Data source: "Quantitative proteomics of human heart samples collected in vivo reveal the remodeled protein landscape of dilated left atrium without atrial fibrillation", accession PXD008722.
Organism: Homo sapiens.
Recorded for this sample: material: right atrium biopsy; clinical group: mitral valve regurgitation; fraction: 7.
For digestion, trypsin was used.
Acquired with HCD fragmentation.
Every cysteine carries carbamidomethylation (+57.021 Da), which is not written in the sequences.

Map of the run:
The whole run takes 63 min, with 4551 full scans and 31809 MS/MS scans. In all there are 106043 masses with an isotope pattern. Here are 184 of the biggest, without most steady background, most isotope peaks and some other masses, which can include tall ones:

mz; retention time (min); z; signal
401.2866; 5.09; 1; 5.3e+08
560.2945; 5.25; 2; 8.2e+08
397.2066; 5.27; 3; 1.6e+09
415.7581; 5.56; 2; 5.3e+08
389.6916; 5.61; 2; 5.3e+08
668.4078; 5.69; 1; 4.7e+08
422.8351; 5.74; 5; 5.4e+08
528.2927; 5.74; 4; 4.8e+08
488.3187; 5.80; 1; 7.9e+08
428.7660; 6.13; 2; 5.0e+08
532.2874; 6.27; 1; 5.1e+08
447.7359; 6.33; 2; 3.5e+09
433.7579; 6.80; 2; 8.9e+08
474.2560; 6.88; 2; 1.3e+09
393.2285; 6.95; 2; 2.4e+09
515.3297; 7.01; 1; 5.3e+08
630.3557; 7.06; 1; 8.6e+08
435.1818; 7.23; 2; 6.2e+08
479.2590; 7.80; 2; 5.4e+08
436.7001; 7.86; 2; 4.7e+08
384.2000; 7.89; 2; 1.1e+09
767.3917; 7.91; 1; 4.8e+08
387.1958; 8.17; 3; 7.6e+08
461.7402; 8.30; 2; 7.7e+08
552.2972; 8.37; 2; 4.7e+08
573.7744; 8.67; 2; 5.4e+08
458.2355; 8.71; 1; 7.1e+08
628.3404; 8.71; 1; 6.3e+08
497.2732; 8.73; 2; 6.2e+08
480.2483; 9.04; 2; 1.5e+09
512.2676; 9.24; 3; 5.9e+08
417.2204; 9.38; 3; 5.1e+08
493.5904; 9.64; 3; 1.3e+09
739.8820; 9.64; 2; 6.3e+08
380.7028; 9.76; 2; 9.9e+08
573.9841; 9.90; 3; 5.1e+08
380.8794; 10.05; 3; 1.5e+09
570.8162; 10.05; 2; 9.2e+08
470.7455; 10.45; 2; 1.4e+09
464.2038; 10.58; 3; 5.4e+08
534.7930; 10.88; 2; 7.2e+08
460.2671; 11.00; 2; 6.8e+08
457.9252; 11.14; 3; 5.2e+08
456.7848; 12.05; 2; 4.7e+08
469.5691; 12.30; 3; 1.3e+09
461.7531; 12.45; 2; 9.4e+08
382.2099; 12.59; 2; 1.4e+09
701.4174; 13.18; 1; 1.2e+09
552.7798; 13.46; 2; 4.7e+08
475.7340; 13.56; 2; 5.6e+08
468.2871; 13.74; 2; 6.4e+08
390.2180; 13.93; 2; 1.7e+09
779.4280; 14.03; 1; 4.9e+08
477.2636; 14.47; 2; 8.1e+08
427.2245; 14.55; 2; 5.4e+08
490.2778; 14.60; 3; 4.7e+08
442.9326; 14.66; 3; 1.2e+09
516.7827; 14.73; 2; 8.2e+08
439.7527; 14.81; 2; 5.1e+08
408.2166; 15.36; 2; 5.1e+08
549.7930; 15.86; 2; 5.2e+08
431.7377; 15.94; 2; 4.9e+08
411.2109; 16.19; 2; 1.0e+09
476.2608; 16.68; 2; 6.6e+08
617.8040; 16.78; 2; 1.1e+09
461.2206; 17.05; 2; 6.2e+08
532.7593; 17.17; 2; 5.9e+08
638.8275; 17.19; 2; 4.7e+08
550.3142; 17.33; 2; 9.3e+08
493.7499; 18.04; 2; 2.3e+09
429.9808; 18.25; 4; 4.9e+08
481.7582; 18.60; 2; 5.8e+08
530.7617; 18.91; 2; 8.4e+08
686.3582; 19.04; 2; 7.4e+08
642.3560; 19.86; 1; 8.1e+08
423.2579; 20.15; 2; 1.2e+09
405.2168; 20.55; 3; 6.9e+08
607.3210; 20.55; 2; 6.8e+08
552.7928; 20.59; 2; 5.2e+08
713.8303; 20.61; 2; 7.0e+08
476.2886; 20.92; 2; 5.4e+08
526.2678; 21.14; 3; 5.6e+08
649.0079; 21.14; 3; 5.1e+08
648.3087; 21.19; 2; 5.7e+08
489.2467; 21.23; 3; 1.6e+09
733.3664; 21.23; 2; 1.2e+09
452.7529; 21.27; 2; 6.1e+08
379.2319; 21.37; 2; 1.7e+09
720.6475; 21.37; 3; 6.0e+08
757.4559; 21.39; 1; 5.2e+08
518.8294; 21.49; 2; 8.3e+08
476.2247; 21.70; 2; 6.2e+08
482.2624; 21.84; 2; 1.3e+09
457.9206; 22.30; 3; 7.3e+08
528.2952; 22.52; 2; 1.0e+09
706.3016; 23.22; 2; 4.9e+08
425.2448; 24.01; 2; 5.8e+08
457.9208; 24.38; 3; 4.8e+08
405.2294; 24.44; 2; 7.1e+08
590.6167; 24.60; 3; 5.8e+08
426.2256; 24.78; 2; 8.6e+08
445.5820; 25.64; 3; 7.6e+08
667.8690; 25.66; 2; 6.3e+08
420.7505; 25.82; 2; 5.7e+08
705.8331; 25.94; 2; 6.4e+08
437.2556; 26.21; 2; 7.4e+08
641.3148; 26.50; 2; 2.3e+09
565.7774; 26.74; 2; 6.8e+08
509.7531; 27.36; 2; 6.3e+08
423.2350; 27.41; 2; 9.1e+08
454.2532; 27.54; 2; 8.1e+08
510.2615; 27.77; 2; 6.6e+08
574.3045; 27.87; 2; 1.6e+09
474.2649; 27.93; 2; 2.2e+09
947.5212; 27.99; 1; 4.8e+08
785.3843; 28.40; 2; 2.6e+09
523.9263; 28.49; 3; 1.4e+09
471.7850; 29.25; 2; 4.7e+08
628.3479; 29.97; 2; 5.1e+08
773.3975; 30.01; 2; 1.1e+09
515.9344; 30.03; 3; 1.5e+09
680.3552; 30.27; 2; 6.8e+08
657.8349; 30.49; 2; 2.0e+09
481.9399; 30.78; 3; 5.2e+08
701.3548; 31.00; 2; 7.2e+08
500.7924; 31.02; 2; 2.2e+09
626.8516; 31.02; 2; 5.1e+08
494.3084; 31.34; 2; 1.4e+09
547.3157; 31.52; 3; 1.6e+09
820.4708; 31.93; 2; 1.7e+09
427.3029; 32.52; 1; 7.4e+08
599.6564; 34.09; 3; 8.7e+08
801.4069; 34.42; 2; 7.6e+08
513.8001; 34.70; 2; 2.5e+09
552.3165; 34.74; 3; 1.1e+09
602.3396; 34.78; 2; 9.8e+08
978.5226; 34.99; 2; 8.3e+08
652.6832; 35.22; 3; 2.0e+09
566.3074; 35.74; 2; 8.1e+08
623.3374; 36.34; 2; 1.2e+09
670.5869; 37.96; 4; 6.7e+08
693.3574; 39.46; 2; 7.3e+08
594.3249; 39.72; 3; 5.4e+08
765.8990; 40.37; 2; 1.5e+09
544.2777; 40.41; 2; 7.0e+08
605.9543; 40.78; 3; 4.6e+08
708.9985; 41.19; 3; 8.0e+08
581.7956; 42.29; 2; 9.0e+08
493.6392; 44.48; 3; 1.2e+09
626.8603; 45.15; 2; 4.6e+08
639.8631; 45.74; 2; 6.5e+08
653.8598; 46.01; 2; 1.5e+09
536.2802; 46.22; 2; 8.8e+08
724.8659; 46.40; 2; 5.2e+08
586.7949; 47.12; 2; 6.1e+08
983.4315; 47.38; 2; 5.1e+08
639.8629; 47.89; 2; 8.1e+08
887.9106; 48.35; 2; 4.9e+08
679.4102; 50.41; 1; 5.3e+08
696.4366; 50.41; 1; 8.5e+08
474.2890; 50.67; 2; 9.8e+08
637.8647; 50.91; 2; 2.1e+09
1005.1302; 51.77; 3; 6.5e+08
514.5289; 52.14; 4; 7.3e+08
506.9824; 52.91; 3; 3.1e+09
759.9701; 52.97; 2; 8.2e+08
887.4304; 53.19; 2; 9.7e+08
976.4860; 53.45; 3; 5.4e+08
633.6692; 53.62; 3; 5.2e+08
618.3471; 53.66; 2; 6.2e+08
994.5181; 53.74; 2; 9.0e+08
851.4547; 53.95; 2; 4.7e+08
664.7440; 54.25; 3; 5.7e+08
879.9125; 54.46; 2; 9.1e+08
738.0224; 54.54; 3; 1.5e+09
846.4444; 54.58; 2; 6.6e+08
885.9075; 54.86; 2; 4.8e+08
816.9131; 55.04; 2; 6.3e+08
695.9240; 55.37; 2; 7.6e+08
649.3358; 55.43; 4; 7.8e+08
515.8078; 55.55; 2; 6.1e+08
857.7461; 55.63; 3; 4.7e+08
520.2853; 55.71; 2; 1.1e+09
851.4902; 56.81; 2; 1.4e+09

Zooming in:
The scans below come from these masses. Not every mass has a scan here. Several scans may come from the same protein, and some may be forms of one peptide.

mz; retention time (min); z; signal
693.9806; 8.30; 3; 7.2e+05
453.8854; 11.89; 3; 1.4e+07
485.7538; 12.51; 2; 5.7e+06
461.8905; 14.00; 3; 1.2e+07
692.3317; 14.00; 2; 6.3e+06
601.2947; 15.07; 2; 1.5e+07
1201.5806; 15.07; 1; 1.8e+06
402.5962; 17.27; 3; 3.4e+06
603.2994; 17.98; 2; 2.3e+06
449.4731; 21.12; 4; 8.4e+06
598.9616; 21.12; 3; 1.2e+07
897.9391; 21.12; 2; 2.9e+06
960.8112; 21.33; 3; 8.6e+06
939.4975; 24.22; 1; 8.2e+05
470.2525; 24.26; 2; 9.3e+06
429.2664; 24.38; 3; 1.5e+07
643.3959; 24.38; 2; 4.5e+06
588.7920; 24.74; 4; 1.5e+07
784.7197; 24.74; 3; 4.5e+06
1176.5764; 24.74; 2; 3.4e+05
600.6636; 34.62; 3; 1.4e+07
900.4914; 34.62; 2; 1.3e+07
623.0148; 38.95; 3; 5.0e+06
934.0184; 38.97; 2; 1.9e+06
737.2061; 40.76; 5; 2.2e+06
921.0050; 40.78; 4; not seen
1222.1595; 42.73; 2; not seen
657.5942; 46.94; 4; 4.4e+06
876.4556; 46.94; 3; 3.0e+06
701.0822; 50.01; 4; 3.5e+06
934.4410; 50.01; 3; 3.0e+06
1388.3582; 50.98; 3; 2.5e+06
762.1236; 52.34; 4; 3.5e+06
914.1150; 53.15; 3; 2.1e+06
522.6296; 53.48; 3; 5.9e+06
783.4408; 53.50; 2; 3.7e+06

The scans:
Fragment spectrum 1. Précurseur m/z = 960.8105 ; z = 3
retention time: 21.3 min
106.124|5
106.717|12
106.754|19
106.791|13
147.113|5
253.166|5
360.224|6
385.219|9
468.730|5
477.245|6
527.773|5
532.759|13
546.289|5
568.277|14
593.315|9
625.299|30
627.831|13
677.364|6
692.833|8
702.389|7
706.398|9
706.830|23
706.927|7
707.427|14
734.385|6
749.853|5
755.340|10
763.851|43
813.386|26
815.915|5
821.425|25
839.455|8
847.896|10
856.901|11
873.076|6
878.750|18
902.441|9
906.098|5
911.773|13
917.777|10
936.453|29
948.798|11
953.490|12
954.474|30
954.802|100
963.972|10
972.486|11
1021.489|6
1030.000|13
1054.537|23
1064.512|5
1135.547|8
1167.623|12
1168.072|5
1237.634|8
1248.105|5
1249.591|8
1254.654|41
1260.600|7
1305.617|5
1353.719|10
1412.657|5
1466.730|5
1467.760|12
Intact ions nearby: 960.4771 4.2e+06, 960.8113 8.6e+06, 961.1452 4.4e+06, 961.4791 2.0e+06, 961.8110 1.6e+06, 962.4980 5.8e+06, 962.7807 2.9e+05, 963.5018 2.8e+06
Hits:
* IRDAHLDDQANYNVSLTNHRGENVK at M+1 (prob. 99%)
Annotation: y1 at 147.113, b2-NH3 at 253.166, y3 at 360.224, b3 at 385.219, b8^2+ at 468.730, y8^2+ at 477.245, y9^2+ at 527.773, b9^2+ at 532.759, y5 at 546.289, b10^2+ at 568.277, b5 at 593.315, b11^2+ at 625.299, y11^2+ at 627.831, y12^2+ at 677.364, y6 at 702.389, b6 at 706.398, b12^2+ at 706.830, y13^2+ at 734.385, b13-NH3^2+ at 755.340, b13^2+ at 763.851, b14^2+ at 813.386, y14^2+ at 815.915, b7 at 821.425, y7 at 839.455, b15-H2O^2+ at 847.896, b15^2+ at 856.901, b8 at 936.453, y8 at 953.490, p-H2O^3+ at 954.474, p-NH3^3+ at 954.802, b17^2+ at 963.972, y17^2+ at 972.486, y18-NH3^2+ at 1021.489, y18^2+ at 1030.000, y9 at 1054.537, b9 at 1064.512, b10 at 1135.547, y10 at 1167.623, y11-NH3 at 1237.634, y22^2+ at 1248.105, b11 at 1249.591, y11 at 1254.654, b22^2+ at 1260.600, y23^2+ at 1305.617, y12 at 1353.719, b12 at 1412.657, y13 at 1467.760

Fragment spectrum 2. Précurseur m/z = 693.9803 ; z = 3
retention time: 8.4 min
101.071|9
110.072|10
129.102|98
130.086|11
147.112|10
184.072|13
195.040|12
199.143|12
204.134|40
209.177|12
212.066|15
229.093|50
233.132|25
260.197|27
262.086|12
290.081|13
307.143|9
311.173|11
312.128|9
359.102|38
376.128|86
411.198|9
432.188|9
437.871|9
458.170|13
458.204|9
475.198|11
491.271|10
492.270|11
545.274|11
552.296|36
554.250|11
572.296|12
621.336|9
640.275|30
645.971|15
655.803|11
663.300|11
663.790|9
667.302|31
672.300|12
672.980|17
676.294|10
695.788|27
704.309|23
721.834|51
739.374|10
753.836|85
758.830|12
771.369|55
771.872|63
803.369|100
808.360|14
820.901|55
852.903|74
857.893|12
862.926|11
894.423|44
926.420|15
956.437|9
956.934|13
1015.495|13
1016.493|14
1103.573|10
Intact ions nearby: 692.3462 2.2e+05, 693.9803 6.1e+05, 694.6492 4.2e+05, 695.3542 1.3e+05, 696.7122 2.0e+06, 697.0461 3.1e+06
Hits:
* NNM[Oxidation]VVVQGDKHQMM[Dioxidation]SEGK (prob. 45%)
* NNM[Oxidation]VVVQGDKHQM[Dioxidation]MSEGK (prob. 45%)
The peaks do not settle the modification site.
Annotation for the first candidate: imm(Q) at 101.071, imm(H) at 110.072, y1-H2O at 129.102, y1-NH3 at 130.086, y1 at 147.112, internal VV at 199.143, y2 at 204.134, b2-NH3 at 212.066, b2 at 229.093, internal NM[Oxidation] at 262.086, b3-CH4SO at 312.128, b3-NH3 at 359.102, b3 at 376.128, b4-CH4SO at 411.198, b4-NH3 at 458.170, b4 at 475.198, y9^2+ at 554.250, y11^2+ at 640.275, y12-NH3^2+ at 695.788, y12^2+ at 704.309, y13^2+ at 753.836, y14^2+ at 803.369, y15^2+ at 852.903, y16-CH4SO^2+ at 894.423, y16^2+ at 926.420

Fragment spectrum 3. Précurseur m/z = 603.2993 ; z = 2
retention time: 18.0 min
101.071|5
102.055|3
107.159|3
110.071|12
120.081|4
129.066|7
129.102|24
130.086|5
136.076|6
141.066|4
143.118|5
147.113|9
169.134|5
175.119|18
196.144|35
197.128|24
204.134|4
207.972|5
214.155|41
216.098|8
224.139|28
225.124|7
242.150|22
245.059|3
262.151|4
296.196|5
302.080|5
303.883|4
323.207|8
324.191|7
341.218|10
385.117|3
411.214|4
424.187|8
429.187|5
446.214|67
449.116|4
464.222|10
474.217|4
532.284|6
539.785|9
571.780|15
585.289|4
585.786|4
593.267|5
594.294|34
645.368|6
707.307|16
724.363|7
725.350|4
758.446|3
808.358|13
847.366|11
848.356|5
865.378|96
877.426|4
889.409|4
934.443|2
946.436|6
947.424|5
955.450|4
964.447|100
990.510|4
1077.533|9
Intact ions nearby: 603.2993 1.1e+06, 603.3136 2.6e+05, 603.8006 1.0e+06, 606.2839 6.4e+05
Hits:
* QLVGTNEW[Oxidation]SR (prob. 90%)
Annotation: a1 at 101.071, imm(E) at 102.055, y1 at 175.119, a2 at 214.155, internal TN at 216.098, b2-H2O at 224.139, b2-NH3 at 225.124, b2 at 242.150, y2 at 262.151, b3-H2O at 323.207, b3-NH3 at 324.191, b3 at 341.218, y7-H2O^2+ at 424.187, y3-H2O at 446.214, y3 at 464.222, y8-NH3^2+ at 474.217, y4 at 593.267, p-H2O^2+ at 594.294, y5 at 707.307, b7-H2O at 724.363, b7-NH3 at 725.350, y6 at 808.358, y7-H2O at 847.366, y7-NH3 at 848.356, y7 at 865.378, y8-H2O at 946.436, y8-NH3 at 947.424, y8 at 964.447, y9 at 1077.533

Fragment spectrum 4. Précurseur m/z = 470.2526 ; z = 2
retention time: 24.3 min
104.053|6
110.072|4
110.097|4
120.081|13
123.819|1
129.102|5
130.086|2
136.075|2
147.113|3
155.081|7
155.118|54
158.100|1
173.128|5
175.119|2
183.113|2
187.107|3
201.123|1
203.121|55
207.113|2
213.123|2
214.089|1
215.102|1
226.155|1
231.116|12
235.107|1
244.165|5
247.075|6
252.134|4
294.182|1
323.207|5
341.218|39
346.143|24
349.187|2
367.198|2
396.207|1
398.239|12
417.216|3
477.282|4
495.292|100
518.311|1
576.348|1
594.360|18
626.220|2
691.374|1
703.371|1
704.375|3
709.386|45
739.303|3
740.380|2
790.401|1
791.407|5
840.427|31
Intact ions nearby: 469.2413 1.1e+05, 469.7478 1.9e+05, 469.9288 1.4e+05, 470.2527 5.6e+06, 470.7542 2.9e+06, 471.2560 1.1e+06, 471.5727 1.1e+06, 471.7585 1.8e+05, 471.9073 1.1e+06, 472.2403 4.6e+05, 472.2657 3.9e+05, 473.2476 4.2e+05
Hits:
* VMDVPGPPK (prob. 99%)
Annotation: imm(M) at 104.053, y1-H2O at 129.102, y1-NH3 at 130.086, y1 at 147.113, internal PG at 155.081, internal DV-CO at 187.107, a2 at 203.121, internal DV at 215.102, y2-H2O at 226.155, b2 at 231.116, y2 at 244.165, internal MD at 247.075, internal PGP at 252.134, y3-H2O at 323.207, y3 at 341.218, b3 at 346.143, internal PGPP at 349.187, y4 at 398.239, y5 at 495.292, y6 at 594.360, y7-H2O at 691.374, y7 at 709.386, y8 at 840.427

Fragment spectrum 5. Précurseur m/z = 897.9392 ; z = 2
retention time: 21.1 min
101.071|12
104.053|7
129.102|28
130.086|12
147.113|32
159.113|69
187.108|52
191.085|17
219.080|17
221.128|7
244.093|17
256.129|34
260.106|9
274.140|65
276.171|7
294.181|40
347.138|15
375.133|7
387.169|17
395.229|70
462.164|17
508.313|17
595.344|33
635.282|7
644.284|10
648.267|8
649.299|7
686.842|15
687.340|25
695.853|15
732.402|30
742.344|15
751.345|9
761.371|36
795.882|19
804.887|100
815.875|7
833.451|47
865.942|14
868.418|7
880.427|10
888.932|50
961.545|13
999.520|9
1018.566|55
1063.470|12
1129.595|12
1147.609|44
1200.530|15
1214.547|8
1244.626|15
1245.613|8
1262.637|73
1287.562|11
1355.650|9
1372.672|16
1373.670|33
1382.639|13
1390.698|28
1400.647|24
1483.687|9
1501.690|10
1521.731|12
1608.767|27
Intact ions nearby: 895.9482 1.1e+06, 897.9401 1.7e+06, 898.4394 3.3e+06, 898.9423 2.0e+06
Hits:
* SVSMQDEGKTHSITFK (prob. 99%)
Annotation: imm(Q) at 101.071, imm(M) at 104.053, y1-H2O at 129.102, y1-NH3 at 130.086, y1 at 147.113, a2 at 159.113, b2 at 187.108, internal SM-CO at 191.085, internal SM at 219.080, internal QD at 244.093, b3-H2O at 256.129, internal MQ at 260.106, b3 at 274.140, y2-H2O at 276.171, y2 at 294.181, internal SMQ at 347.138, internal MQD at 375.133, b4-H2O at 387.169, y3 at 395.229, internal SMQD at 462.164, y4 at 508.313, y5 at 595.344, b12-H2O^2+ at 635.282, b12^2+ at 644.284, b6 at 648.267, y12-H2O^2+ at 686.842, y12-NH3^2+ at 687.340, y12^2+ at 695.853, y6 at 732.402, b14-H2O^2+ at 742.344, b14^2+ at 751.345, y13^2+ at 761.371, y14-H2O^2+ at 795.882, y14^2+ at 804.887, b15-H2O^2+ at 815.875, y7 at 833.451, p-H2O^2+ at 888.932, y8 at 961.545, y9 at 1018.566, b10 at 1063.470, y10-H2O at 1129.595, y10 at 1147.609, b11 at 1200.530, y11-H2O at 1244.626, y11-NH3 at 1245.613, y11 at 1262.637, b12 at 1287.562, y12-NH3 at 1373.670, b13-H2O at 1382.639, y12 at 1390.698, b13 at 1400.647, b14-H2O at 1483.687, b14 at 1501.690, y13 at 1521.731, y14 at 1608.767

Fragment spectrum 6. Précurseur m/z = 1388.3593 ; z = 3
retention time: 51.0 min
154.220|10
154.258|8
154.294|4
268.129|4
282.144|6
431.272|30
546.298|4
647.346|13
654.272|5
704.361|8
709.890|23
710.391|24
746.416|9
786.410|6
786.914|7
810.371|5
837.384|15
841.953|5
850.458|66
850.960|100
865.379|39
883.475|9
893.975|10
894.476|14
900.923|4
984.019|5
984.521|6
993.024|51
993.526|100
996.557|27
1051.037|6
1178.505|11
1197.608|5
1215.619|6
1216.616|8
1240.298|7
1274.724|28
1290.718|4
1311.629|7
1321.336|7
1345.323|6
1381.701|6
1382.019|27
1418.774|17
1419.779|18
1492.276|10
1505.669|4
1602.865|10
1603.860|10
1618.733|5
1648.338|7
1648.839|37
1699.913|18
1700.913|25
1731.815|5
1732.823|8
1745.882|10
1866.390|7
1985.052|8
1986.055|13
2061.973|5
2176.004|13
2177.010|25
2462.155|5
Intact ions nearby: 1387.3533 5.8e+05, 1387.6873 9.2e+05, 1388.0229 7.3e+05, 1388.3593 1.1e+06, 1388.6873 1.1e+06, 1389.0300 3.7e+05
Hits:
* AENEAGVGHPSEPTEILSIEDPTSPPSPPLDLHVTDAGRK at M+3 (prob. 90%)
Annotation: internal SPP at 282.144, y4 at 431.272, y5 at 546.298, y6 at 647.346, b7-NH3 at 654.272, y13^2+ at 709.890, y13^2+ 13C at 710.391, y7 at 746.416, a9 at 837.384, y16-NH3^2+ at 841.953, y16^2+ at 850.458, y16^2+ 13C at 850.960, b9 at 865.379, y8 at 883.475, y17^2+ at 893.975, y17^2+ 13C at 894.476, b18-H2O^2+ at 900.923, y19-H2O^2+ at 984.019, y19-NH3^2+ at 984.521, y19^2+ at 993.024, y19^2+ 13C at 993.526, y9 at 996.557, b12 at 1178.505, y13 at 1418.774, y13 13C at 1419.779, y15 at 1602.865, y15 13C at 1603.860, b16 at 1618.733, y31^2+ at 1648.338, y31^2+ 13C at 1648.839, y16 at 1699.913, y16 13C at 1700.913, b17 at 1731.815, b17 13C at 1732.823, y19 at 1985.052, y19 13C at 1986.055, b21 at 2176.004, b21 13C at 2177.010

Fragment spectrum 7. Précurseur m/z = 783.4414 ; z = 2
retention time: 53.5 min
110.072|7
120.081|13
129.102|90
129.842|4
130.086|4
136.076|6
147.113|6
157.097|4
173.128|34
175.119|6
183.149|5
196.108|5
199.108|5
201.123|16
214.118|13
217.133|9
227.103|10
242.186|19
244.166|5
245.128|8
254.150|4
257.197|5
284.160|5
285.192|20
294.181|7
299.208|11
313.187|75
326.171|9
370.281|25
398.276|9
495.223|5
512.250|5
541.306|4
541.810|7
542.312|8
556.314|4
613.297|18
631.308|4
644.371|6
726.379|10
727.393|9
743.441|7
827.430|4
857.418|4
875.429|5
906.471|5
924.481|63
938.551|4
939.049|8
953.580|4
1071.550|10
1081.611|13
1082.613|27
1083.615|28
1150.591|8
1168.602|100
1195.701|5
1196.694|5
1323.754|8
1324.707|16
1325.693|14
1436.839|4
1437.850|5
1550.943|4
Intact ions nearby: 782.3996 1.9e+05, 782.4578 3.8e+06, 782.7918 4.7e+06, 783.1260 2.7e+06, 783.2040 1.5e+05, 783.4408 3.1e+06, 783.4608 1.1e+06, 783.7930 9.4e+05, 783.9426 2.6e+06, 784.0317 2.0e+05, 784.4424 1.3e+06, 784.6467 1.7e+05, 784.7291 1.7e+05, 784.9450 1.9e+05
Hits:
* IKGVPFPTLTW[Dioxidation]FK (prob. 90%)
Annotation: imm(F) at 120.081, y1-H2O at 129.102, y1-NH3 at 130.086, y1 at 147.113, internal GV at 157.097, internal PT at 199.108, internal PF-CO at 217.133, b2 at 242.186, internal PF at 245.128, internal GVP at 254.150, internal KGV at 285.192, y2 at 294.181, b3 at 299.208, b6-NH3^2+ at 313.187, a4 at 370.281, b4 at 398.276, y3-NH3 at 495.223, y3 at 512.250, internal PFPTL at 556.314, y4 at 613.297, internal PTLTW[Dioxidation] at 631.308, y5 at 726.379, y6 at 827.430, y7-H2O at 906.471, y7 at 924.481, b9 at 953.580, y8 at 1071.550, y9-H2O at 1150.591, y9 at 1168.602

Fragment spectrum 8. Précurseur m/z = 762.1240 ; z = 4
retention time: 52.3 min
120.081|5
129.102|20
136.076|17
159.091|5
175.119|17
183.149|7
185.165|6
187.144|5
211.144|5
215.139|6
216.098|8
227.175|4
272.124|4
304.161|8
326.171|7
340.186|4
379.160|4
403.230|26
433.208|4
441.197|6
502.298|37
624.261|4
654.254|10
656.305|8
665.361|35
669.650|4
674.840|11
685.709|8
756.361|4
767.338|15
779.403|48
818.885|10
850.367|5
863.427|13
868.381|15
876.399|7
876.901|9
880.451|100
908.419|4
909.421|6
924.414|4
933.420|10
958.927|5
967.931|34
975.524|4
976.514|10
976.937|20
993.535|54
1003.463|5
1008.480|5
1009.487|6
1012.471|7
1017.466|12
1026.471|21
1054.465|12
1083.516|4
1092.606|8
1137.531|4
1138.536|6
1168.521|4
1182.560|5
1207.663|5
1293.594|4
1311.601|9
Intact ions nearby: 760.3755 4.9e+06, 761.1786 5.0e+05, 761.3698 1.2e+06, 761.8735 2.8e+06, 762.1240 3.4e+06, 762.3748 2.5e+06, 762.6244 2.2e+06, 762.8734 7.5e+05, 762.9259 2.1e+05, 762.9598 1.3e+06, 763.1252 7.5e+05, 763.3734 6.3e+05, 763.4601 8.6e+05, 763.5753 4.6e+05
Hits:
* KDSCYLTWKEPLDDGGSVITNYVVER at M+1 (prob. 99%)
Annotation: imm(Y) at 136.076, imm(W) at 159.091, y1 at 175.119, internal PL-CO at 183.149, internal LT-CO at 187.144, internal PL at 211.144, internal LT at 215.139, internal TN at 216.098, y2 at 304.161, internal PLD at 326.171, internal EPL at 340.186, internal TNY at 379.160, y3 at 403.230, internal PLDD at 441.197, y4 at 502.298, b5 at 654.254, b10^2+ at 656.305, y5 at 665.361, b6 at 767.338, y6 at 779.403, b13^2+ at 818.885, b7-H2O at 850.367, y7-NH3 at 863.427, b7 at 868.381, b14^2+ at 876.399, b14^2+ 13C at 876.901, y7 at 880.451, b16-H2O^2+ at 924.414, b16^2+ at 933.420, b17-H2O^2+ at 967.931, y8-H2O at 975.524, y8-NH3 at 976.514, b17^2+ at 976.937, y8 at 993.535, b18-H2O^2+ at 1017.466, b18^2+ at 1026.471, b8 at 1054.465, y9 at 1092.606, b9 at 1182.560, b10-H2O at 1293.594, b10 at 1311.601

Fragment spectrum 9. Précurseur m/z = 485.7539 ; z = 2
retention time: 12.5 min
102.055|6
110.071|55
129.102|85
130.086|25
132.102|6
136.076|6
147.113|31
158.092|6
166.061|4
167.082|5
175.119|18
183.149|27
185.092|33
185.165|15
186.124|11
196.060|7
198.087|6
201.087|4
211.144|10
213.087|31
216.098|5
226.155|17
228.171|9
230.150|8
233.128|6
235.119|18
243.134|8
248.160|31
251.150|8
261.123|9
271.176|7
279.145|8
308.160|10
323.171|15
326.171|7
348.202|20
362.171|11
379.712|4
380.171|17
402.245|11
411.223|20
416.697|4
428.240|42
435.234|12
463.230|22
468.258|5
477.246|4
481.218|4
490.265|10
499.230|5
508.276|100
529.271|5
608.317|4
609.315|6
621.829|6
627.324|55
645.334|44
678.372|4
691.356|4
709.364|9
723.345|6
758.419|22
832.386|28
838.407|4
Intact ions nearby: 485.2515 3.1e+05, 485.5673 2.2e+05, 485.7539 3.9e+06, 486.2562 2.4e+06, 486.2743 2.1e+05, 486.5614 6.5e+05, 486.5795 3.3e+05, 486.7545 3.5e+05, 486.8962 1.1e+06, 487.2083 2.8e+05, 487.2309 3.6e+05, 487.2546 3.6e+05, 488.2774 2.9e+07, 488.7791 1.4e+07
Hits:
* DPIHPYTK (prob. 99%)
Annotation: imm(H) at 110.071, y1-H2O at 129.102, y1-NH3 at 130.086, imm(Y) at 136.076, y1 at 147.113, internal PI-CO at 183.149, a2 at 185.092, internal PI at 211.144, b2 at 213.087, y2-H2O at 230.150, internal PY-CO at 233.128, internal HP at 235.119, y2 at 248.160, internal IH at 251.150, internal PY at 261.123, b3-H2O at 308.160, y5^2+ at 323.171, b3 at 326.171, internal PIH at 348.202, internal PYT at 362.171, y6^2+ at 379.712, y3 at 411.223, y7^2+ at 428.240, a4 at 435.234, b4 at 463.230, y4-H2O at 490.265, internal HPYT at 499.230, y4 at 508.276, internal PIHPY at 608.317, y5-H2O at 627.324, y5 at 645.334, internal PIHPYT at 709.364, b6 at 723.345, y6 at 758.419

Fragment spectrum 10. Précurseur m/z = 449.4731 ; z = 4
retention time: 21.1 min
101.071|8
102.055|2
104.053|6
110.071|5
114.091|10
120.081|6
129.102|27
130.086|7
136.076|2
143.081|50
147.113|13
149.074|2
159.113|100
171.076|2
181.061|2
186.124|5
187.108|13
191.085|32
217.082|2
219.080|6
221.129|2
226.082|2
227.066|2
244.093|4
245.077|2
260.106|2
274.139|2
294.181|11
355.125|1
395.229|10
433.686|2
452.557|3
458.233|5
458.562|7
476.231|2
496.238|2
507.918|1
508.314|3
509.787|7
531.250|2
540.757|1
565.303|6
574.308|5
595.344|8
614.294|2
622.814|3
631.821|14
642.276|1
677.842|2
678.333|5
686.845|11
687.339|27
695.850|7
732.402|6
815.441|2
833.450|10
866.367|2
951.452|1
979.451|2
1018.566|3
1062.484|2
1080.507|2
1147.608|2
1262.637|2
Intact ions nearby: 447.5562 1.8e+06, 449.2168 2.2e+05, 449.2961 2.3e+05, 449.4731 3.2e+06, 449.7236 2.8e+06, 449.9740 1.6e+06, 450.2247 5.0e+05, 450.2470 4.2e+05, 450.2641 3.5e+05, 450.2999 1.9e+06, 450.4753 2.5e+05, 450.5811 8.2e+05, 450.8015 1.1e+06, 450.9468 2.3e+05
The same neutral mass as scan 5, in a different charge state and at about the same time. Shared peaks include scan 5's y4, y5, y6, y7, y9, y10, y11 and y12^2+.
Hits:
* SVSMQDEGKTHSITFK (prob. 99%)
Annotation: imm(Q) at 101.071, imm(E) at 102.055, imm(M) at 104.053, imm(H) at 110.071, imm(F) at 120.081, y1-H2O at 129.102, y1-NH3 at 130.086, y1 at 147.113, a2 at 159.113, internal GK at 186.124, b2 at 187.108, internal SM-CO at 191.085, internal DE-CO at 217.082, internal SM at 219.080, internal DE-H2O at 227.066, internal QD at 244.093, internal DE at 245.077, internal MQ at 260.106, b3 at 274.139, y2 at 294.181, y3 at 395.229, y13^3+ at 507.918, y4 at 508.314, y9^2+ at 509.787, y10-H2O^2+ at 565.303, y10^2+ at 574.308, y5 at 595.344, y11-H2O^2+ at 622.814, y11^2+ at 631.821, y12-H2O^2+ at 686.845, y12-NH3^2+ at 687.339, y12^2+ at 695.850, y6 at 732.402, y7-H2O at 815.441, y7 at 833.450, y9 at 1018.566, y10 at 1147.608, y11 at 1262.637

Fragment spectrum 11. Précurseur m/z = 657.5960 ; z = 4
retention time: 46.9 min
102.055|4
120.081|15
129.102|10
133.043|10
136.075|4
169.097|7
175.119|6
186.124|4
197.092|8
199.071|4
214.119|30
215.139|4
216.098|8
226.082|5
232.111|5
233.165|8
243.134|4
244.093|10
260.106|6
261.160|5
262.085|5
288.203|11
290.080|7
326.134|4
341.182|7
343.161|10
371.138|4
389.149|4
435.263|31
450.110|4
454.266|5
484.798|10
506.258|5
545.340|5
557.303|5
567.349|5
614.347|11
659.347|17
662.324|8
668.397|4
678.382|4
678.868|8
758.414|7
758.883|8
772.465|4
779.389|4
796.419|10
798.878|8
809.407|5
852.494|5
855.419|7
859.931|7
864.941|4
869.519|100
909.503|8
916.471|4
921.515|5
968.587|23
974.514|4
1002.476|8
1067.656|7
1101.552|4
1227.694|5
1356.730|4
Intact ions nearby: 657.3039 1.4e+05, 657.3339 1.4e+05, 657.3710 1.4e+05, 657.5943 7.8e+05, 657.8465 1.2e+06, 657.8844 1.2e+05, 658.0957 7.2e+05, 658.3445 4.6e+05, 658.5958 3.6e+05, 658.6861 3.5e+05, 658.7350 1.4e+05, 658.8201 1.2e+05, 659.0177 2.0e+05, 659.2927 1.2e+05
Hits:
* VNEPDKLITTCECVVPNLKELR (prob. 99%)
Annotation: imm(E) at 102.055, imm(C(cam)) at 133.043, y1 at 175.119, a2 at 186.124, b2-NH3 at 197.092, b2 at 214.119, internal IT at 215.139, internal NE-CO at 216.098, internal NE-H2O at 226.082, internal CV-CO at 232.111, internal EL at 243.134, internal NE at 244.093, internal CV at 260.106, internal TC at 262.085, y2 at 288.203, internal CE at 290.080, b3-NH3 at 326.134, internal PDK at 341.182, b3 at 343.161, internal ECV-H2O at 371.138, internal ECV at 389.149, y7^2+ at 435.263, internal CEC at 450.110, internal PDKL at 454.266, y8^2+ at 484.798, y12^3+ at 506.258, y4 at 545.340, internal PDKLI at 567.349, y10^2+ at 614.347, internal PDKLIT at 668.397, y11^2+ at 678.868, y12^2+ at 758.883, y6 at 772.465, b7-NH3 at 779.389, b7 at 796.419, y13^2+ at 809.407, y7-NH3 at 852.494, y14^2+ at 859.931, y7 at 869.519, b8 at 909.503, y15^2+ at 916.471, y8 at 968.587, y9 at 1067.656, y10 at 1227.694, y11 at 1356.730

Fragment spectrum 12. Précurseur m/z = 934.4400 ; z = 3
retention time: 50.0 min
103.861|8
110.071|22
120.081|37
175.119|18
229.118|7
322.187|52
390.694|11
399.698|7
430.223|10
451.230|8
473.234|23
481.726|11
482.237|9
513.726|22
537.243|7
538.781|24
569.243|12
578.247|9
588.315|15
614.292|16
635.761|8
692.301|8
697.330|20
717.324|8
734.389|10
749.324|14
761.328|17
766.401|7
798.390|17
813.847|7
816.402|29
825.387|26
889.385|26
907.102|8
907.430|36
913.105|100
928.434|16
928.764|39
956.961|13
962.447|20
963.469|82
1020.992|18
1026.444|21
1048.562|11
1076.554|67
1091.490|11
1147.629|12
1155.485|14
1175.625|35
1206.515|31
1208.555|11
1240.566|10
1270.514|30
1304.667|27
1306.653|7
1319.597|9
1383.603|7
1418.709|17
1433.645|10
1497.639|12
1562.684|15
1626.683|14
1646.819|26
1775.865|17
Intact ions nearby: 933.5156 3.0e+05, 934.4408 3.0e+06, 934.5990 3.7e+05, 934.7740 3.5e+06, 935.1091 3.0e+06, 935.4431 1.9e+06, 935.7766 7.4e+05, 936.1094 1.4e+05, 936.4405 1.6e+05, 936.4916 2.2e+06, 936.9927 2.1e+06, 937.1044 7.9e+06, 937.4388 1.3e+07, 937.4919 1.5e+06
Hits:
* RLCPTTSFLVENLDEHQM[Oxidation]YEFR (prob. 99%)
Annotation: imm(H) at 110.071, imm(F) at 120.081, y1 at 175.119, internal VE at 229.118, y2 at 322.187, b7-H2O^2+ at 399.698, b3 at 430.223, y3 at 451.230, b8-H2O^2+ at 473.234, y7-CH4SO^2+ at 481.726, b8^2+ at 482.237, y7^2+ at 513.726, b9^2+ at 538.781, y8-H2O^2+ at 569.243, y8^2+ at 578.247, b10^2+ at 588.315, y4 at 614.292, y9^2+ at 635.761, y10^2+ at 692.301, y5-CH4SO at 697.330, y11-CH4SO^2+ at 717.324, y11^2+ at 749.324, y5 at 761.328, b13^2+ at 766.401, b7-H2O at 798.390, y12^2+ at 813.847, b7 at 816.402, y6-CH4SO at 825.387, y6 at 889.385, p-CH4SO^3+ at 913.105, p-H2O^3+ at 928.434, p-NH3^3+ at 928.764, b16^2+ at 956.961, y7-CH4SO at 962.447, b8 at 963.469, b17^2+ at 1020.992, y7 at 1026.444, a9 at 1048.562, b9 at 1076.554, y8-CH4SO at 1091.490, a10 at 1147.629, y8 at 1155.485, b10 at 1175.625, y9-CH4SO at 1206.515, b20^2+ at 1240.566, y9 at 1270.514, b11 at 1304.667, y10-CH4SO at 1319.597, y10 at 1383.603, b12 at 1418.709, y11-CH4SO at 1433.645, y11 at 1497.639, y12-CH4SO at 1562.684, y12 at 1626.683, b14 at 1646.819, b15 at 1775.865

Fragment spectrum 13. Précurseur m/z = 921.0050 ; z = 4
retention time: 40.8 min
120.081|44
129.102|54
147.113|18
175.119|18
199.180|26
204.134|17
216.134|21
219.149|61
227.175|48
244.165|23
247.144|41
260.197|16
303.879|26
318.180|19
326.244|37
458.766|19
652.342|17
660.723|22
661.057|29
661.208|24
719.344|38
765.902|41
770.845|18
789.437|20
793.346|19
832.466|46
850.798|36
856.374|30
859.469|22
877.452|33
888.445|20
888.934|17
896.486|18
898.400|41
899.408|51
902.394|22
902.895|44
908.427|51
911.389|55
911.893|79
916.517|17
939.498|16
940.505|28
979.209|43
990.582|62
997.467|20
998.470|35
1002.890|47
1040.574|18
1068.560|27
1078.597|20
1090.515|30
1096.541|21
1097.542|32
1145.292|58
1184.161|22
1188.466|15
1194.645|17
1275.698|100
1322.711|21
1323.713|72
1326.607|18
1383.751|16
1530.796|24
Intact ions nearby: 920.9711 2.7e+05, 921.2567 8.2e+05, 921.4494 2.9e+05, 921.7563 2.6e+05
Hits:
* VFAENLAGLSKPSPSSDPIKACRPIKPPGPPINPK at M+1 (prob. 85%)
* VFAEN[Deamidated]LAGLSKPSPSSDPIKACRPIKPPGPPINPK (prob. 5%)
Deamidation and a 13C precursor both add about 1 Da.
Annotation for the first candidate: imm(F) at 120.081, y1-H2O at 129.102, y1 at 147.113, a2 at 219.149, y2 at 244.165, b2 at 247.144, b3 at 318.180, y9^2+ at 458.766, y18^3+ at 660.723, y18^3+ 13C at 661.057, y22^3+ at 789.437, y24^3+ at 850.798, y9 at 916.517, y28^3+ at 979.209, y18^2+ at 990.582, y29^3+ at 1002.890, y30^3+ at 1040.574, y31^3+ at 1078.597, y33^3+ at 1145.292, y24^2+ at 1275.698

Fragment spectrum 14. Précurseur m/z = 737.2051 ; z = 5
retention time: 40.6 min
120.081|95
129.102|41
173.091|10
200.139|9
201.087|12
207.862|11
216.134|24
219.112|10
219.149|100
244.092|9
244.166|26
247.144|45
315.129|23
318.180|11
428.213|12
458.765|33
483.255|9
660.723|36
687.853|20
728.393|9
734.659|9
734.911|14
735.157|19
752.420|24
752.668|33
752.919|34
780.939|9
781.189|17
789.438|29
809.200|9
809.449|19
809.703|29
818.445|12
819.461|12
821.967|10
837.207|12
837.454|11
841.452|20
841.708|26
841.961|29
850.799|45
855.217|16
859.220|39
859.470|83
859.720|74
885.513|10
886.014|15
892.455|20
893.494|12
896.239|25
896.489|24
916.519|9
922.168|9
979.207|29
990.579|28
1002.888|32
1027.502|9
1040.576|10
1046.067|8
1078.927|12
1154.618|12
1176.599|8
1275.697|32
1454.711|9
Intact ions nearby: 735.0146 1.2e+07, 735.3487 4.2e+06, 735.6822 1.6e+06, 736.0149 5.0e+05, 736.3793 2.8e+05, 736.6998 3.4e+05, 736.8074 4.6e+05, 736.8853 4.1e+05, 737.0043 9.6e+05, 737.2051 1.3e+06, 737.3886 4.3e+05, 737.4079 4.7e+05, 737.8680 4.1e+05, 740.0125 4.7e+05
Hits:
* VFAEN[Deamidated]LAGLSKPSPSSDPIKACRPIKPPGPPINPK at M+1 (prob. 45%)
* VFAENLAGLSKPSPSSDPIKACRPIKPPGPPINPK at M+2 (prob. 45%)
Deamidation and a 13C precursor both add about 1 Da.
Annotation for the first candidate: imm(F) at 120.081, y1-H2O at 129.102, internal AE-CO at 173.091, internal KA at 200.139, internal AE at 201.087, internal SK at 216.134, internal FA at 219.112, a2 at 219.149, y2 at 244.166, b2 at 247.144, b3 at 318.180, y9^2+ at 458.765, y18^3+ at 660.723, y22^3+ at 789.438, y23^3+ at 818.445, y8 at 819.461, y24^3+ at 850.799, y16^2+ at 885.513, y16^2+ 13C at 886.014, y25^3+ at 893.494, y9 at 916.519, y28^3+ at 979.207, y18^2+ at 990.579, y29^3+ at 1002.888, y30^3+ at 1040.576, y31^3+ at 1078.927, y24^2+ at 1275.697

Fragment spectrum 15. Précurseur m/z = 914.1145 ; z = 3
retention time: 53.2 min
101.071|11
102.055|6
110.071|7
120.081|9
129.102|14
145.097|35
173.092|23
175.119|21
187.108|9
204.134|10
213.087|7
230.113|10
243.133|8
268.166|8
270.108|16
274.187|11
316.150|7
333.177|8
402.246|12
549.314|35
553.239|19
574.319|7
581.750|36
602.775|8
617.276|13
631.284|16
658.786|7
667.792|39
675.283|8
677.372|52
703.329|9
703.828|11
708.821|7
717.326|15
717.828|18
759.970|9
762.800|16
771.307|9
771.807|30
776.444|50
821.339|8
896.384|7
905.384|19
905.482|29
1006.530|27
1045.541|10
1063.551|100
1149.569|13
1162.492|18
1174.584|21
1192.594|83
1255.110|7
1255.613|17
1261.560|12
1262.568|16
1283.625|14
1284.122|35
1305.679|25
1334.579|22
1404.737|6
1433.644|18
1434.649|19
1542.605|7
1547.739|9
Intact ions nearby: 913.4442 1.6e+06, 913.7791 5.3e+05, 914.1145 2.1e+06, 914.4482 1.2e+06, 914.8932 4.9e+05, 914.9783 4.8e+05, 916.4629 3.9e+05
Hits:
* TAGPDCNFRVTDVIEGTEVQFQVR at M+2 (prob. 99%)
Annotation: imm(Q) at 101.071, imm(E) at 102.055, imm(F) at 120.081, a2 at 145.097, b2 at 173.092, y1 at 175.119, internal PD at 213.087, b3 at 230.113, internal IE at 243.133, internal GPD at 270.108, y2 at 274.187, internal VTD at 316.150, y3 at 402.246, y4 at 549.314, b12-H2O^2+ at 658.786, b12^2+ at 667.792, y5 at 677.372, b13^2+ at 717.326, b13^2+ 13C at 717.828, y6 at 776.444, y7 at 905.482, y8 at 1006.530, y9-H2O at 1045.541, y9 at 1063.551, y10-H2O at 1174.584, y10 at 1192.594, y21^2+ at 1255.110, y21^2+ 13C at 1255.613, y22^2+ at 1283.625, y22^2+ 13C at 1284.122, y11 at 1305.679, b12 at 1334.579, y12 at 1404.737, b13 at 1433.644, b13 13C at 1434.649

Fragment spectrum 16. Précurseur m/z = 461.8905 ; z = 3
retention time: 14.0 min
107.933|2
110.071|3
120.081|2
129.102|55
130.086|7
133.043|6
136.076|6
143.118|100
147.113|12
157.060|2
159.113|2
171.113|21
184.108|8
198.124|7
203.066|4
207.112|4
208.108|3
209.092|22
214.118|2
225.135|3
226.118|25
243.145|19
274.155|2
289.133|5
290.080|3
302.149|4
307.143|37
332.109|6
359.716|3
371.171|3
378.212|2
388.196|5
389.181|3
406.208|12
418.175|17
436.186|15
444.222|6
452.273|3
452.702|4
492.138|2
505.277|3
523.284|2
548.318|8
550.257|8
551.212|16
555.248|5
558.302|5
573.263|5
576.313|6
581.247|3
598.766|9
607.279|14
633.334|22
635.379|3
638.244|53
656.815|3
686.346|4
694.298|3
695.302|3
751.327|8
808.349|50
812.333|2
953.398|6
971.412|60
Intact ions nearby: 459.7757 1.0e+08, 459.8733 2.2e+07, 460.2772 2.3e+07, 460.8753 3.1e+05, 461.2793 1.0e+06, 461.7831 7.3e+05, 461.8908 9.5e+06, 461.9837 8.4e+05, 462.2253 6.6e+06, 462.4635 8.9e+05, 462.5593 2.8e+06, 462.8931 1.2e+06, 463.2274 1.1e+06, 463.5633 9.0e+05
Hits:
* AVNKYGISDECK (prob. 99%)
Annotation: y1-H2O at 129.102, y1-NH3 at 130.086, imm(C(cam)) at 133.043, imm(Y) at 136.076, a2 at 143.118, y1 at 147.113, b2 at 171.113, b4-H2O^2+ at 198.124, internal SD at 203.066, internal VN at 214.118, internal NK at 243.145, y2-H2O at 289.133, internal EC at 290.080, y2 at 307.143, internal SDE at 332.109, internal NKY at 406.208, y3-H2O at 418.175, y3 at 436.186, internal SDEC at 492.138, internal VNKY at 505.277, a5 at 548.318, y9^2+ at 550.257, y4 at 551.212, b5-H2O at 558.302, b5 at 576.313, y10-NH3^2+ at 598.766, y10^2+ at 607.279, b6 at 633.334, y5 at 638.244, y11^2+ at 656.815, y6 at 751.327, y7 at 808.349, y8-H2O at 953.398, y8 at 971.412

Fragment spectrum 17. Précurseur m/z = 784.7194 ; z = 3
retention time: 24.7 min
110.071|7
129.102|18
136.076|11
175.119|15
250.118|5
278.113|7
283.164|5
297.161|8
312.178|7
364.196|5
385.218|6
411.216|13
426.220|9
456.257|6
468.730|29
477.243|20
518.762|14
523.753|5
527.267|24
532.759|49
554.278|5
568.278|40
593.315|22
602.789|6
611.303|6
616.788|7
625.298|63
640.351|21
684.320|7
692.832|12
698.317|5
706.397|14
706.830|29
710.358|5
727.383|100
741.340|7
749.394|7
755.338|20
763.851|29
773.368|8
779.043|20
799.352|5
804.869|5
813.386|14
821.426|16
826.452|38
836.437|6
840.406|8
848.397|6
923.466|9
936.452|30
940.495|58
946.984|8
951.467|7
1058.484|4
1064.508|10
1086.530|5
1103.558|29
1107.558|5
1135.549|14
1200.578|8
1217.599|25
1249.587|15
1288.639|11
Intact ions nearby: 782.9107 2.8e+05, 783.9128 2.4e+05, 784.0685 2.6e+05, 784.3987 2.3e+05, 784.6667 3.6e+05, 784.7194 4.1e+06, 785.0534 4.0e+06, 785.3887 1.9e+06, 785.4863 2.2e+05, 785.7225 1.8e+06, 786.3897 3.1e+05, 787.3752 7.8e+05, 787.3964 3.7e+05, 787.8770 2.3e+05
Hits:
* IRDAHLDDQANYNVSLTNHR (prob. 99%)
Annotation: imm(H) at 110.071, imm(Y) at 136.076, y1 at 175.119, internal NY-CO at 250.118, internal NY at 278.113, b5^2+ at 297.161, y2 at 312.178, y6^2+ at 364.196, b3 at 385.218, b7^2+ at 411.216, y3 at 426.220, b4 at 456.257, b8^2+ at 468.730, b9-H2O^2+ at 523.753, y4 at 527.267, b9^2+ at 532.759, b10^2+ at 568.278, b5 at 593.315, b11-NH3^2+ at 616.788, b11^2+ at 625.298, y5 at 640.351, b12-NH3^2+ at 698.317, b6 at 706.397, b12^2+ at 706.830, y6-NH3 at 710.358, y6 at 727.383, b13-NH3^2+ at 755.338, b13^2+ at 763.851, p-NH3^3+ at 779.043, b14-NH3^2+ at 804.869, b14^2+ at 813.386, b7 at 821.426, y7 at 826.452, b15-NH3^2+ at 848.397, y8-NH3 at 923.466, b8 at 936.452, y8 at 940.495, b9 at 1064.508, y9-NH3 at 1086.530, y9 at 1103.558, a10 at 1107.558, b10 at 1135.549, y10-NH3 at 1200.578, y10 at 1217.599, b11 at 1249.587, y11 at 1288.639

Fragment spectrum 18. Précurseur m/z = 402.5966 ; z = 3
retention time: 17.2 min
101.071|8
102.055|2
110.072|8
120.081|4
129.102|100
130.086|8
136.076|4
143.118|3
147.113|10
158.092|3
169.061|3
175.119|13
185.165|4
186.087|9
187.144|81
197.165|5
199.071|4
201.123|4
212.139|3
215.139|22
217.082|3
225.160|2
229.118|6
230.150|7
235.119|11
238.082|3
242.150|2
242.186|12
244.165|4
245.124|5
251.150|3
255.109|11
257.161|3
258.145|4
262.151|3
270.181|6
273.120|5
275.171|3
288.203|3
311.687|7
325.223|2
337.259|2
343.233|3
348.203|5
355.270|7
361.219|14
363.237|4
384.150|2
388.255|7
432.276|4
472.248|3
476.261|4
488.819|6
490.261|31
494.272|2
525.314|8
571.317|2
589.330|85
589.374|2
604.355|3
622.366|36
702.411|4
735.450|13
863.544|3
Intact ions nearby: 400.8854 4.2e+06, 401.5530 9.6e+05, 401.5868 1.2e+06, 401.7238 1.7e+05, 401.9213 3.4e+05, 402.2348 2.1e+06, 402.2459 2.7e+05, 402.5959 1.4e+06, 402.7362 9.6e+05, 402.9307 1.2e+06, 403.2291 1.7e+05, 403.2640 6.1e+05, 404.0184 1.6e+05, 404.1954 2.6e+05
Hits:
* TKLKIPHLQK (prob. 99%)
Annotation: imm(Q) at 101.071, imm(H) at 110.072, y1-H2O at 129.102, y1-NH3 at 130.086, y1 at 147.113, b2-H2O at 212.139, b2 at 230.150, y2-H2O at 257.161, y2-NH3 at 258.145, y2 at 275.171, y5^2+ at 311.687, b3-H2O at 325.223, b3 at 343.233, internal IPH at 348.203, internal LKI at 355.270, y3 at 388.255, y7^2+ at 432.276, internal PHLQ at 476.261, y8^2+ at 488.819, y4 at 525.314, y5 at 622.366, y6 at 735.450, y7 at 863.544

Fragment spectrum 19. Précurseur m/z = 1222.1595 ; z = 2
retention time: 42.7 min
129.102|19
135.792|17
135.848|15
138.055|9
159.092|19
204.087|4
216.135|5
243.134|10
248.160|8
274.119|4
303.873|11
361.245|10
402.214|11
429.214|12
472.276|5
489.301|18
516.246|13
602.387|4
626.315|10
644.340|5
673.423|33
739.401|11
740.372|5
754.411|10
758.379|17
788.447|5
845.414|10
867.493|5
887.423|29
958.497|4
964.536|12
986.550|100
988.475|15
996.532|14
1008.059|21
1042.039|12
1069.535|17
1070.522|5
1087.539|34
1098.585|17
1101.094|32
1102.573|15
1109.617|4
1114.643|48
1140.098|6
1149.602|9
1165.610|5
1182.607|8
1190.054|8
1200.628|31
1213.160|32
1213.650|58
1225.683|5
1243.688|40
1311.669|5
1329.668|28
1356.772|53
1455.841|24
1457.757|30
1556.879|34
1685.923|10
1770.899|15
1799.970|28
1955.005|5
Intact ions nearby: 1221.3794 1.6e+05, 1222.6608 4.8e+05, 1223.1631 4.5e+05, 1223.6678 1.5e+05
Hits:
* IEWSKNETVIEKPTDALQITK (prob. 99%)
Annotation: y1-H2O at 129.102, imm(W) at 159.092, internal SK at 216.135, b2 at 243.134, y2 at 248.160, internal WS at 274.119, y3 at 361.245, internal WSK at 402.214, b3 at 429.214, y4-NH3 at 472.276, y4 at 489.301, b4 at 516.246, y5 at 602.387, internal PTDALQ at 626.315, b5 at 644.340, y6 at 673.423, b6-H2O at 740.372, b6 at 758.379, y7 at 788.447, b7 at 887.423, y17^2+ at 964.536, y9 at 986.550, b8 at 988.475, y18^2+ at 1008.059, b18^2+ at 1042.039, b9-H2O at 1069.535, b9-NH3 at 1070.522, b9 at 1087.539, b19^2+ at 1098.585, y19^2+ at 1101.094, y10 at 1114.643, b20-H2O^2+ at 1140.098, y20^2+ at 1165.610, b10-H2O at 1182.607, b10 at 1200.628, p-H2O^2+ at 1213.160, p-NH3^2+ at 1213.650, y11-H2O at 1225.683, y11 at 1243.688, b11-H2O at 1311.669, b11 at 1329.668, y12 at 1356.772, y13 at 1455.841, b12 at 1457.757, y14 at 1556.879, y15 at 1685.923, b15 at 1770.899, y16 at 1799.970, b17 at 1955.005

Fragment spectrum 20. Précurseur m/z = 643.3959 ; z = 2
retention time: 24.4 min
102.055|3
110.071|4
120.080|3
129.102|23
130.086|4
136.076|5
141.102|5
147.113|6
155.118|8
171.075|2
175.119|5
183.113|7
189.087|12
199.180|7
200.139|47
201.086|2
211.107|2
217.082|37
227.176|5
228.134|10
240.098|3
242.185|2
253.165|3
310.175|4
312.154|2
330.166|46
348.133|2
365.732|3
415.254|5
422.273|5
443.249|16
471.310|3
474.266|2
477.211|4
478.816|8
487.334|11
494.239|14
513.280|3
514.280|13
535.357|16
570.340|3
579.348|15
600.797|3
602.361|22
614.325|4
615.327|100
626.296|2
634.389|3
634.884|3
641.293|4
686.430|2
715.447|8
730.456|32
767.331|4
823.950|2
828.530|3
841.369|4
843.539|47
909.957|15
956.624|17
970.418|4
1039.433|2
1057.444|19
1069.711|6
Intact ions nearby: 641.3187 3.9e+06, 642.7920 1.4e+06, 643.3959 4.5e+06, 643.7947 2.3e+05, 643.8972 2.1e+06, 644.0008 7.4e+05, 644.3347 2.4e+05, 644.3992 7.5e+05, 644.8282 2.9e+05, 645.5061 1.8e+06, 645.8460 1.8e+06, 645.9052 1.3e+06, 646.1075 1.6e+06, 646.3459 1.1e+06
Hits:
* SELIIKDALRK (prob. 99%)
Annotation: imm(E) at 102.055, y1-H2O at 129.102, y1-NH3 at 130.086, y1 at 147.113, a2 at 189.087, internal LI-CO at 199.180, b2 at 217.082, internal LI at 227.176, internal IK at 242.185, b3-H2O at 312.154, b3 at 330.166, y6^2+ at 365.732, a4 at 415.254, y7^2+ at 422.273, b4 at 443.249, y8^2+ at 478.816, y4 at 487.334, y9^2+ at 535.357, b10^2+ at 570.340, y5 at 602.361, p-H2O^2+ at 634.389, p-NH3^2+ at 634.884, y6 at 730.456, y7 at 843.539, y8 at 956.624, y9 at 1069.711

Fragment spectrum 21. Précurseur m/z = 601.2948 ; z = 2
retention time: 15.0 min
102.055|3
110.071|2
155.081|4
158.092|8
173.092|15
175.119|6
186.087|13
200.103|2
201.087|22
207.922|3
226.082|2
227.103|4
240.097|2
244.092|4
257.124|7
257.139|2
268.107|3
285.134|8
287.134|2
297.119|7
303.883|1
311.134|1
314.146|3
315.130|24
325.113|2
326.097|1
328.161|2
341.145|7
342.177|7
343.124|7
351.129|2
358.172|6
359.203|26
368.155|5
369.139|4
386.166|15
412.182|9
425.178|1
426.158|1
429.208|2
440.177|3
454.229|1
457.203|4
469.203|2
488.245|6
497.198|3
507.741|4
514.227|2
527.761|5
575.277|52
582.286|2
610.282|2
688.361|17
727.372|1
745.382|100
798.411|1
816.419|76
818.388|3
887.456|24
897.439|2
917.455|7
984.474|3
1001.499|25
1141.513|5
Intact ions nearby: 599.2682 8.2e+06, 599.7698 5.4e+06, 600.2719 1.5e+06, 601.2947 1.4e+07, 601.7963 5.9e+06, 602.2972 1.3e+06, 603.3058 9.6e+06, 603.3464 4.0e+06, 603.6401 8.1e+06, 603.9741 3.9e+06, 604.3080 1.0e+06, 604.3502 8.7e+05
Hits:
* AENAAGISEPSR (prob. 99%)
Annotation: imm(E) at 102.055, y1-NH3 at 158.092, a2 at 173.092, y1 at 175.119, internal NA at 186.087, internal AAG at 200.103, b2 at 201.087, internal EN-H2O at 226.082, internal EP at 227.103, internal EN at 244.092, internal NAA at 257.124, a3 at 287.134, b3-H2O at 297.119, internal NAAG at 314.146, b3 at 315.130, y3-NH3 at 342.177, a4 at 358.172, y3 at 359.203, b4-H2O at 368.155, b4-NH3 at 369.139, b4 at 386.166, a5 at 429.208, b5-NH3 at 440.177, b5 at 457.203, y4 at 488.245, b6-NH3 at 497.198, b6 at 514.227, y5 at 575.277, b7-NH3 at 610.282, y6 at 688.361, y7-H2O at 727.372, y7 at 745.382, y8-H2O at 798.411, y8 at 816.419, y9 at 887.456, y10-NH3 at 984.474, y10 at 1001.499

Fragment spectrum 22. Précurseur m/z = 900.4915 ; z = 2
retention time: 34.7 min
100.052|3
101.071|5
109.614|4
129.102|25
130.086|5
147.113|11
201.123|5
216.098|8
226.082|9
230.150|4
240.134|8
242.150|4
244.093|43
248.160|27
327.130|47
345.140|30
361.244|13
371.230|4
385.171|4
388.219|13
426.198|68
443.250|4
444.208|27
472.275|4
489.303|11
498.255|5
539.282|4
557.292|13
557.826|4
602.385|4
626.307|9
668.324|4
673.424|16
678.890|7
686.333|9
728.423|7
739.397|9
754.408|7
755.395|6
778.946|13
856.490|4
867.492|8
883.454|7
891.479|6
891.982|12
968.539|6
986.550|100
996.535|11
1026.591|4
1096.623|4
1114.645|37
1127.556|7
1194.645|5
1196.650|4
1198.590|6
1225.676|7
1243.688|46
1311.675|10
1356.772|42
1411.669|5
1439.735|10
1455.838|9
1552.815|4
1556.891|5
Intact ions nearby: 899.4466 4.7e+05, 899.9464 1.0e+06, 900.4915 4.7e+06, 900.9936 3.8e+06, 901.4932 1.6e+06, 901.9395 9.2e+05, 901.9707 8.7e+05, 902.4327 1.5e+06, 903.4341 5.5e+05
Compared with scan 19, this peptide measures about 643.34 Da lighter. Recurring here: scan 19's y5, y6, y9, y10, y11, y12, y13 and y14. Moved by the same mass: scan 19's b7 to 244.093 (b2 here), b8 to 345.140 (b3 here), b9 to 444.208 (b4 here), b10 to 557.292 (b5 here), b11 to 686.333 (b6 here).
Hits:
* NETVIEKPTDALQITK (prob. 99%)
Annotation: imm(Q) at 101.071, y1-H2O at 129.102, y1-NH3 at 130.086, y1 at 147.113, internal TV at 201.123, a2 at 216.098, b2-H2O at 226.082, y2-H2O at 230.150, internal LQ at 242.150, b2 at 244.093, y2 at 248.160, b3-H2O at 327.130, b3 at 345.140, y3 at 361.244, internal IEK at 371.230, internal PTDA at 385.171, b4-H2O at 426.198, internal ETVI at 443.250, b4 at 444.208, y4-NH3 at 472.275, y4 at 489.303, b9-NH3^2+ at 498.255, b5-H2O at 539.282, b5 at 557.292, y10^2+ at 557.826, y5 at 602.385, b6-H2O at 668.324, y6 at 673.424, y12^2+ at 678.890, b6 at 686.333, y13^2+ at 728.423, y14^2+ at 778.946, p-H2O^2+ at 891.479, p-NH3^2+ at 891.982, y9-H2O at 968.539, y9 at 986.550, y10 at 1114.645, b10 at 1127.556, b11 at 1198.590, y11-H2O at 1225.676, y11 at 1243.688, b12 at 1311.675, y12 at 1356.772, b13 at 1439.735, y13 at 1455.838, b14 at 1552.815, y14 at 1556.891

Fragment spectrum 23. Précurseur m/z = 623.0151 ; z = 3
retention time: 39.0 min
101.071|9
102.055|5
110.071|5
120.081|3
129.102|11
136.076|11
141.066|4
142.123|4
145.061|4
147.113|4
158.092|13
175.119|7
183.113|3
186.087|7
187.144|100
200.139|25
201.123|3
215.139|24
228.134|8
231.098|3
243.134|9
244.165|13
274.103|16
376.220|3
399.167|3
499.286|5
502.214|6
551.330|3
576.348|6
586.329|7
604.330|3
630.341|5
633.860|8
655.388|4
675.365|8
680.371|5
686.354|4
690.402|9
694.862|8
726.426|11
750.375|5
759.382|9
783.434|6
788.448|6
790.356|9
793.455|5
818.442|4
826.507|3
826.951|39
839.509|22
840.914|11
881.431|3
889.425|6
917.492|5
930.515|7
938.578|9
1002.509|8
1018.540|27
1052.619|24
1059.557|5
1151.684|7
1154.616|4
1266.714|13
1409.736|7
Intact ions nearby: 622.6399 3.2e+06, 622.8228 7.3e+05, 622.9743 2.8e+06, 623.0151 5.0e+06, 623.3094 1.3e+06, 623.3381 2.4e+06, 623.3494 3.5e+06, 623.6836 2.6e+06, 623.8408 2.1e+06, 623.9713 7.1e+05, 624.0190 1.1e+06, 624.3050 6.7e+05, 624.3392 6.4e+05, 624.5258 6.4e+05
Hits:
* TISGEIDVNVIARPSAPK (prob. 99%)
Annotation: imm(E) at 102.055, y1-H2O at 129.102, internal SG at 145.061, y1 at 147.113, internal IS-H2O at 183.113, a2 at 187.144, internal IS at 201.123, b2 at 215.139, internal EI at 243.134, y2 at 244.165, internal SGE at 274.103, y5 at 499.286, y11^2+ at 576.348, y12^2+ at 633.860, y6 at 655.388, y13^2+ at 690.402, y7 at 726.426, y15^2+ at 783.434, y16-NH3^2+ at 818.442, y16^2+ at 826.951, y8 at 839.509, y9 at 938.578, y10 at 1052.619, y11 at 1151.684, y12 at 1266.714
Likely co-fragmented peptide: NAYEESLEHLETFKR, 3+, precursor 622.64. Ions: y1 at 175.119, b2 at 186.087, y4 at 551.330, y5 at 680.371, y6 at 793.455, y7 at 930.515, y8 at 1059.557

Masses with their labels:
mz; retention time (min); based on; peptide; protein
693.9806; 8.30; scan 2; NNM[Oxidation]VVVQGDKHQMM[Dioxidation]SEGK (site uncertain); TTN
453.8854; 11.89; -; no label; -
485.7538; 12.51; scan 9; DPIHPYTK; TTN
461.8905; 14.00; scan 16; AVNKYGISDECK; TTN
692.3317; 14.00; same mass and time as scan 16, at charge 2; AVNKYGISDECK; TTN
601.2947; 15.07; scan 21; AENAAGISEPSR; TTN
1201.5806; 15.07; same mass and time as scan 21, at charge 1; AENAAGISEPSR; TTN
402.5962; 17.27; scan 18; TKLKIPHLQK; TTN
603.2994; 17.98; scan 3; QLVGTNEW[Oxidation]SR; TTN
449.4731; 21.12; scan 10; SVSMQDEGKTHSITFK; TTN
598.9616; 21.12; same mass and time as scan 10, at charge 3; SVSMQDEGKTHSITFK; TTN
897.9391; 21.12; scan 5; SVSMQDEGKTHSITFK; TTN
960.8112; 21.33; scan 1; IRDAHLDDQANYNVSLTNHRGENVK at M+1; TTN
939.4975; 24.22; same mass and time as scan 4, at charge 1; VMDVPGPPK; TTN
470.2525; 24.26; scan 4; VMDVPGPPK; TTN
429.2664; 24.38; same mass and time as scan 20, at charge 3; SELIIKDALRK; TTN
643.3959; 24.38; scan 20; SELIIKDALRK; TTN
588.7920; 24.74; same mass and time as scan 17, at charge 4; IRDAHLDDQANYNVSLTNHR; TTN
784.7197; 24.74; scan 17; IRDAHLDDQANYNVSLTNHR; TTN
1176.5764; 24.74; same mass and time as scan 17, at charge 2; IRDAHLDDQANYNVSLTNHR; TTN
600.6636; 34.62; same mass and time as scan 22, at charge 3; NETVIEKPTDALQITK; TTN
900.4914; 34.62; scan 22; NETVIEKPTDALQITK; TTN
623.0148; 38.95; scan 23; TISGEIDVNVIARPSAPK; TTN
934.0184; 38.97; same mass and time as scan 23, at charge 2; TISGEIDVNVIARPSAPK; TTN
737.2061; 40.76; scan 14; VFAEN[Deamidated]LAGLSKPSPSSDPIKACRPIKPPGPPINPK at M+1 (uncertain); TTN
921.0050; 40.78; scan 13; VFAENLAGLSKPSPSSDPIKACRPIKPPGPPINPK at M+1; TTN
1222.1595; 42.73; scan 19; IEWSKNETVIEKPTDALQITK; TTN
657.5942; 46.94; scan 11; VNEPDKLITTCECVVPNLKELR; TTN
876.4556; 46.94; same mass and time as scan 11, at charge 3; VNEPDKLITTCECVVPNLKELR; TTN
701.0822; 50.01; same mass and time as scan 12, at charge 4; RLCPTTSFLVENLDEHQM[Oxidation]YEFR; TTN
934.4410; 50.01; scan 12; RLCPTTSFLVENLDEHQM[Oxidation]YEFR; TTN
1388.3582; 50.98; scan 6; AENEAGVGHPSEPTEILSIEDPTSPPSPPLDLHVTDAGRK at M+3; TTN
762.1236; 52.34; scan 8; KDSCYLTWKEPLDDGGSVITNYVVER at M+1; TTN
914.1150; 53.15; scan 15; TAGPDCNFRVTDVIEGTEVQFQVR at M+2; TTN
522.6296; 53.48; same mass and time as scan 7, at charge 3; IKGVPFPTLTW[Dioxidation]FK; TTN
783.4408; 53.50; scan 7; IKGVPFPTLTW[Dioxidation]FK; TTN

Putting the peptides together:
- Scans 1, 2, 3, 4, 5, 6, 7, 8, 9, 10, 11, 12, 13, 14, 15, 16, 17, 18, 19, 20, 21, 22 and 23: 21 peptides of Titin (TTN, Q8WZ42). These scans cover residues 12900-12915, 13625-13649, 13874-13891, 14402-14419, 15163-15226, 15583-15594, 15968-15977, 16086-16096, 16274-16295, 16357-16377, 16502-16513, 16681-16702, 16835-16843, 17067-17079, 17990-17997, 18250-18275, 18588-18597 and 18704-18738 of its 34350 residues.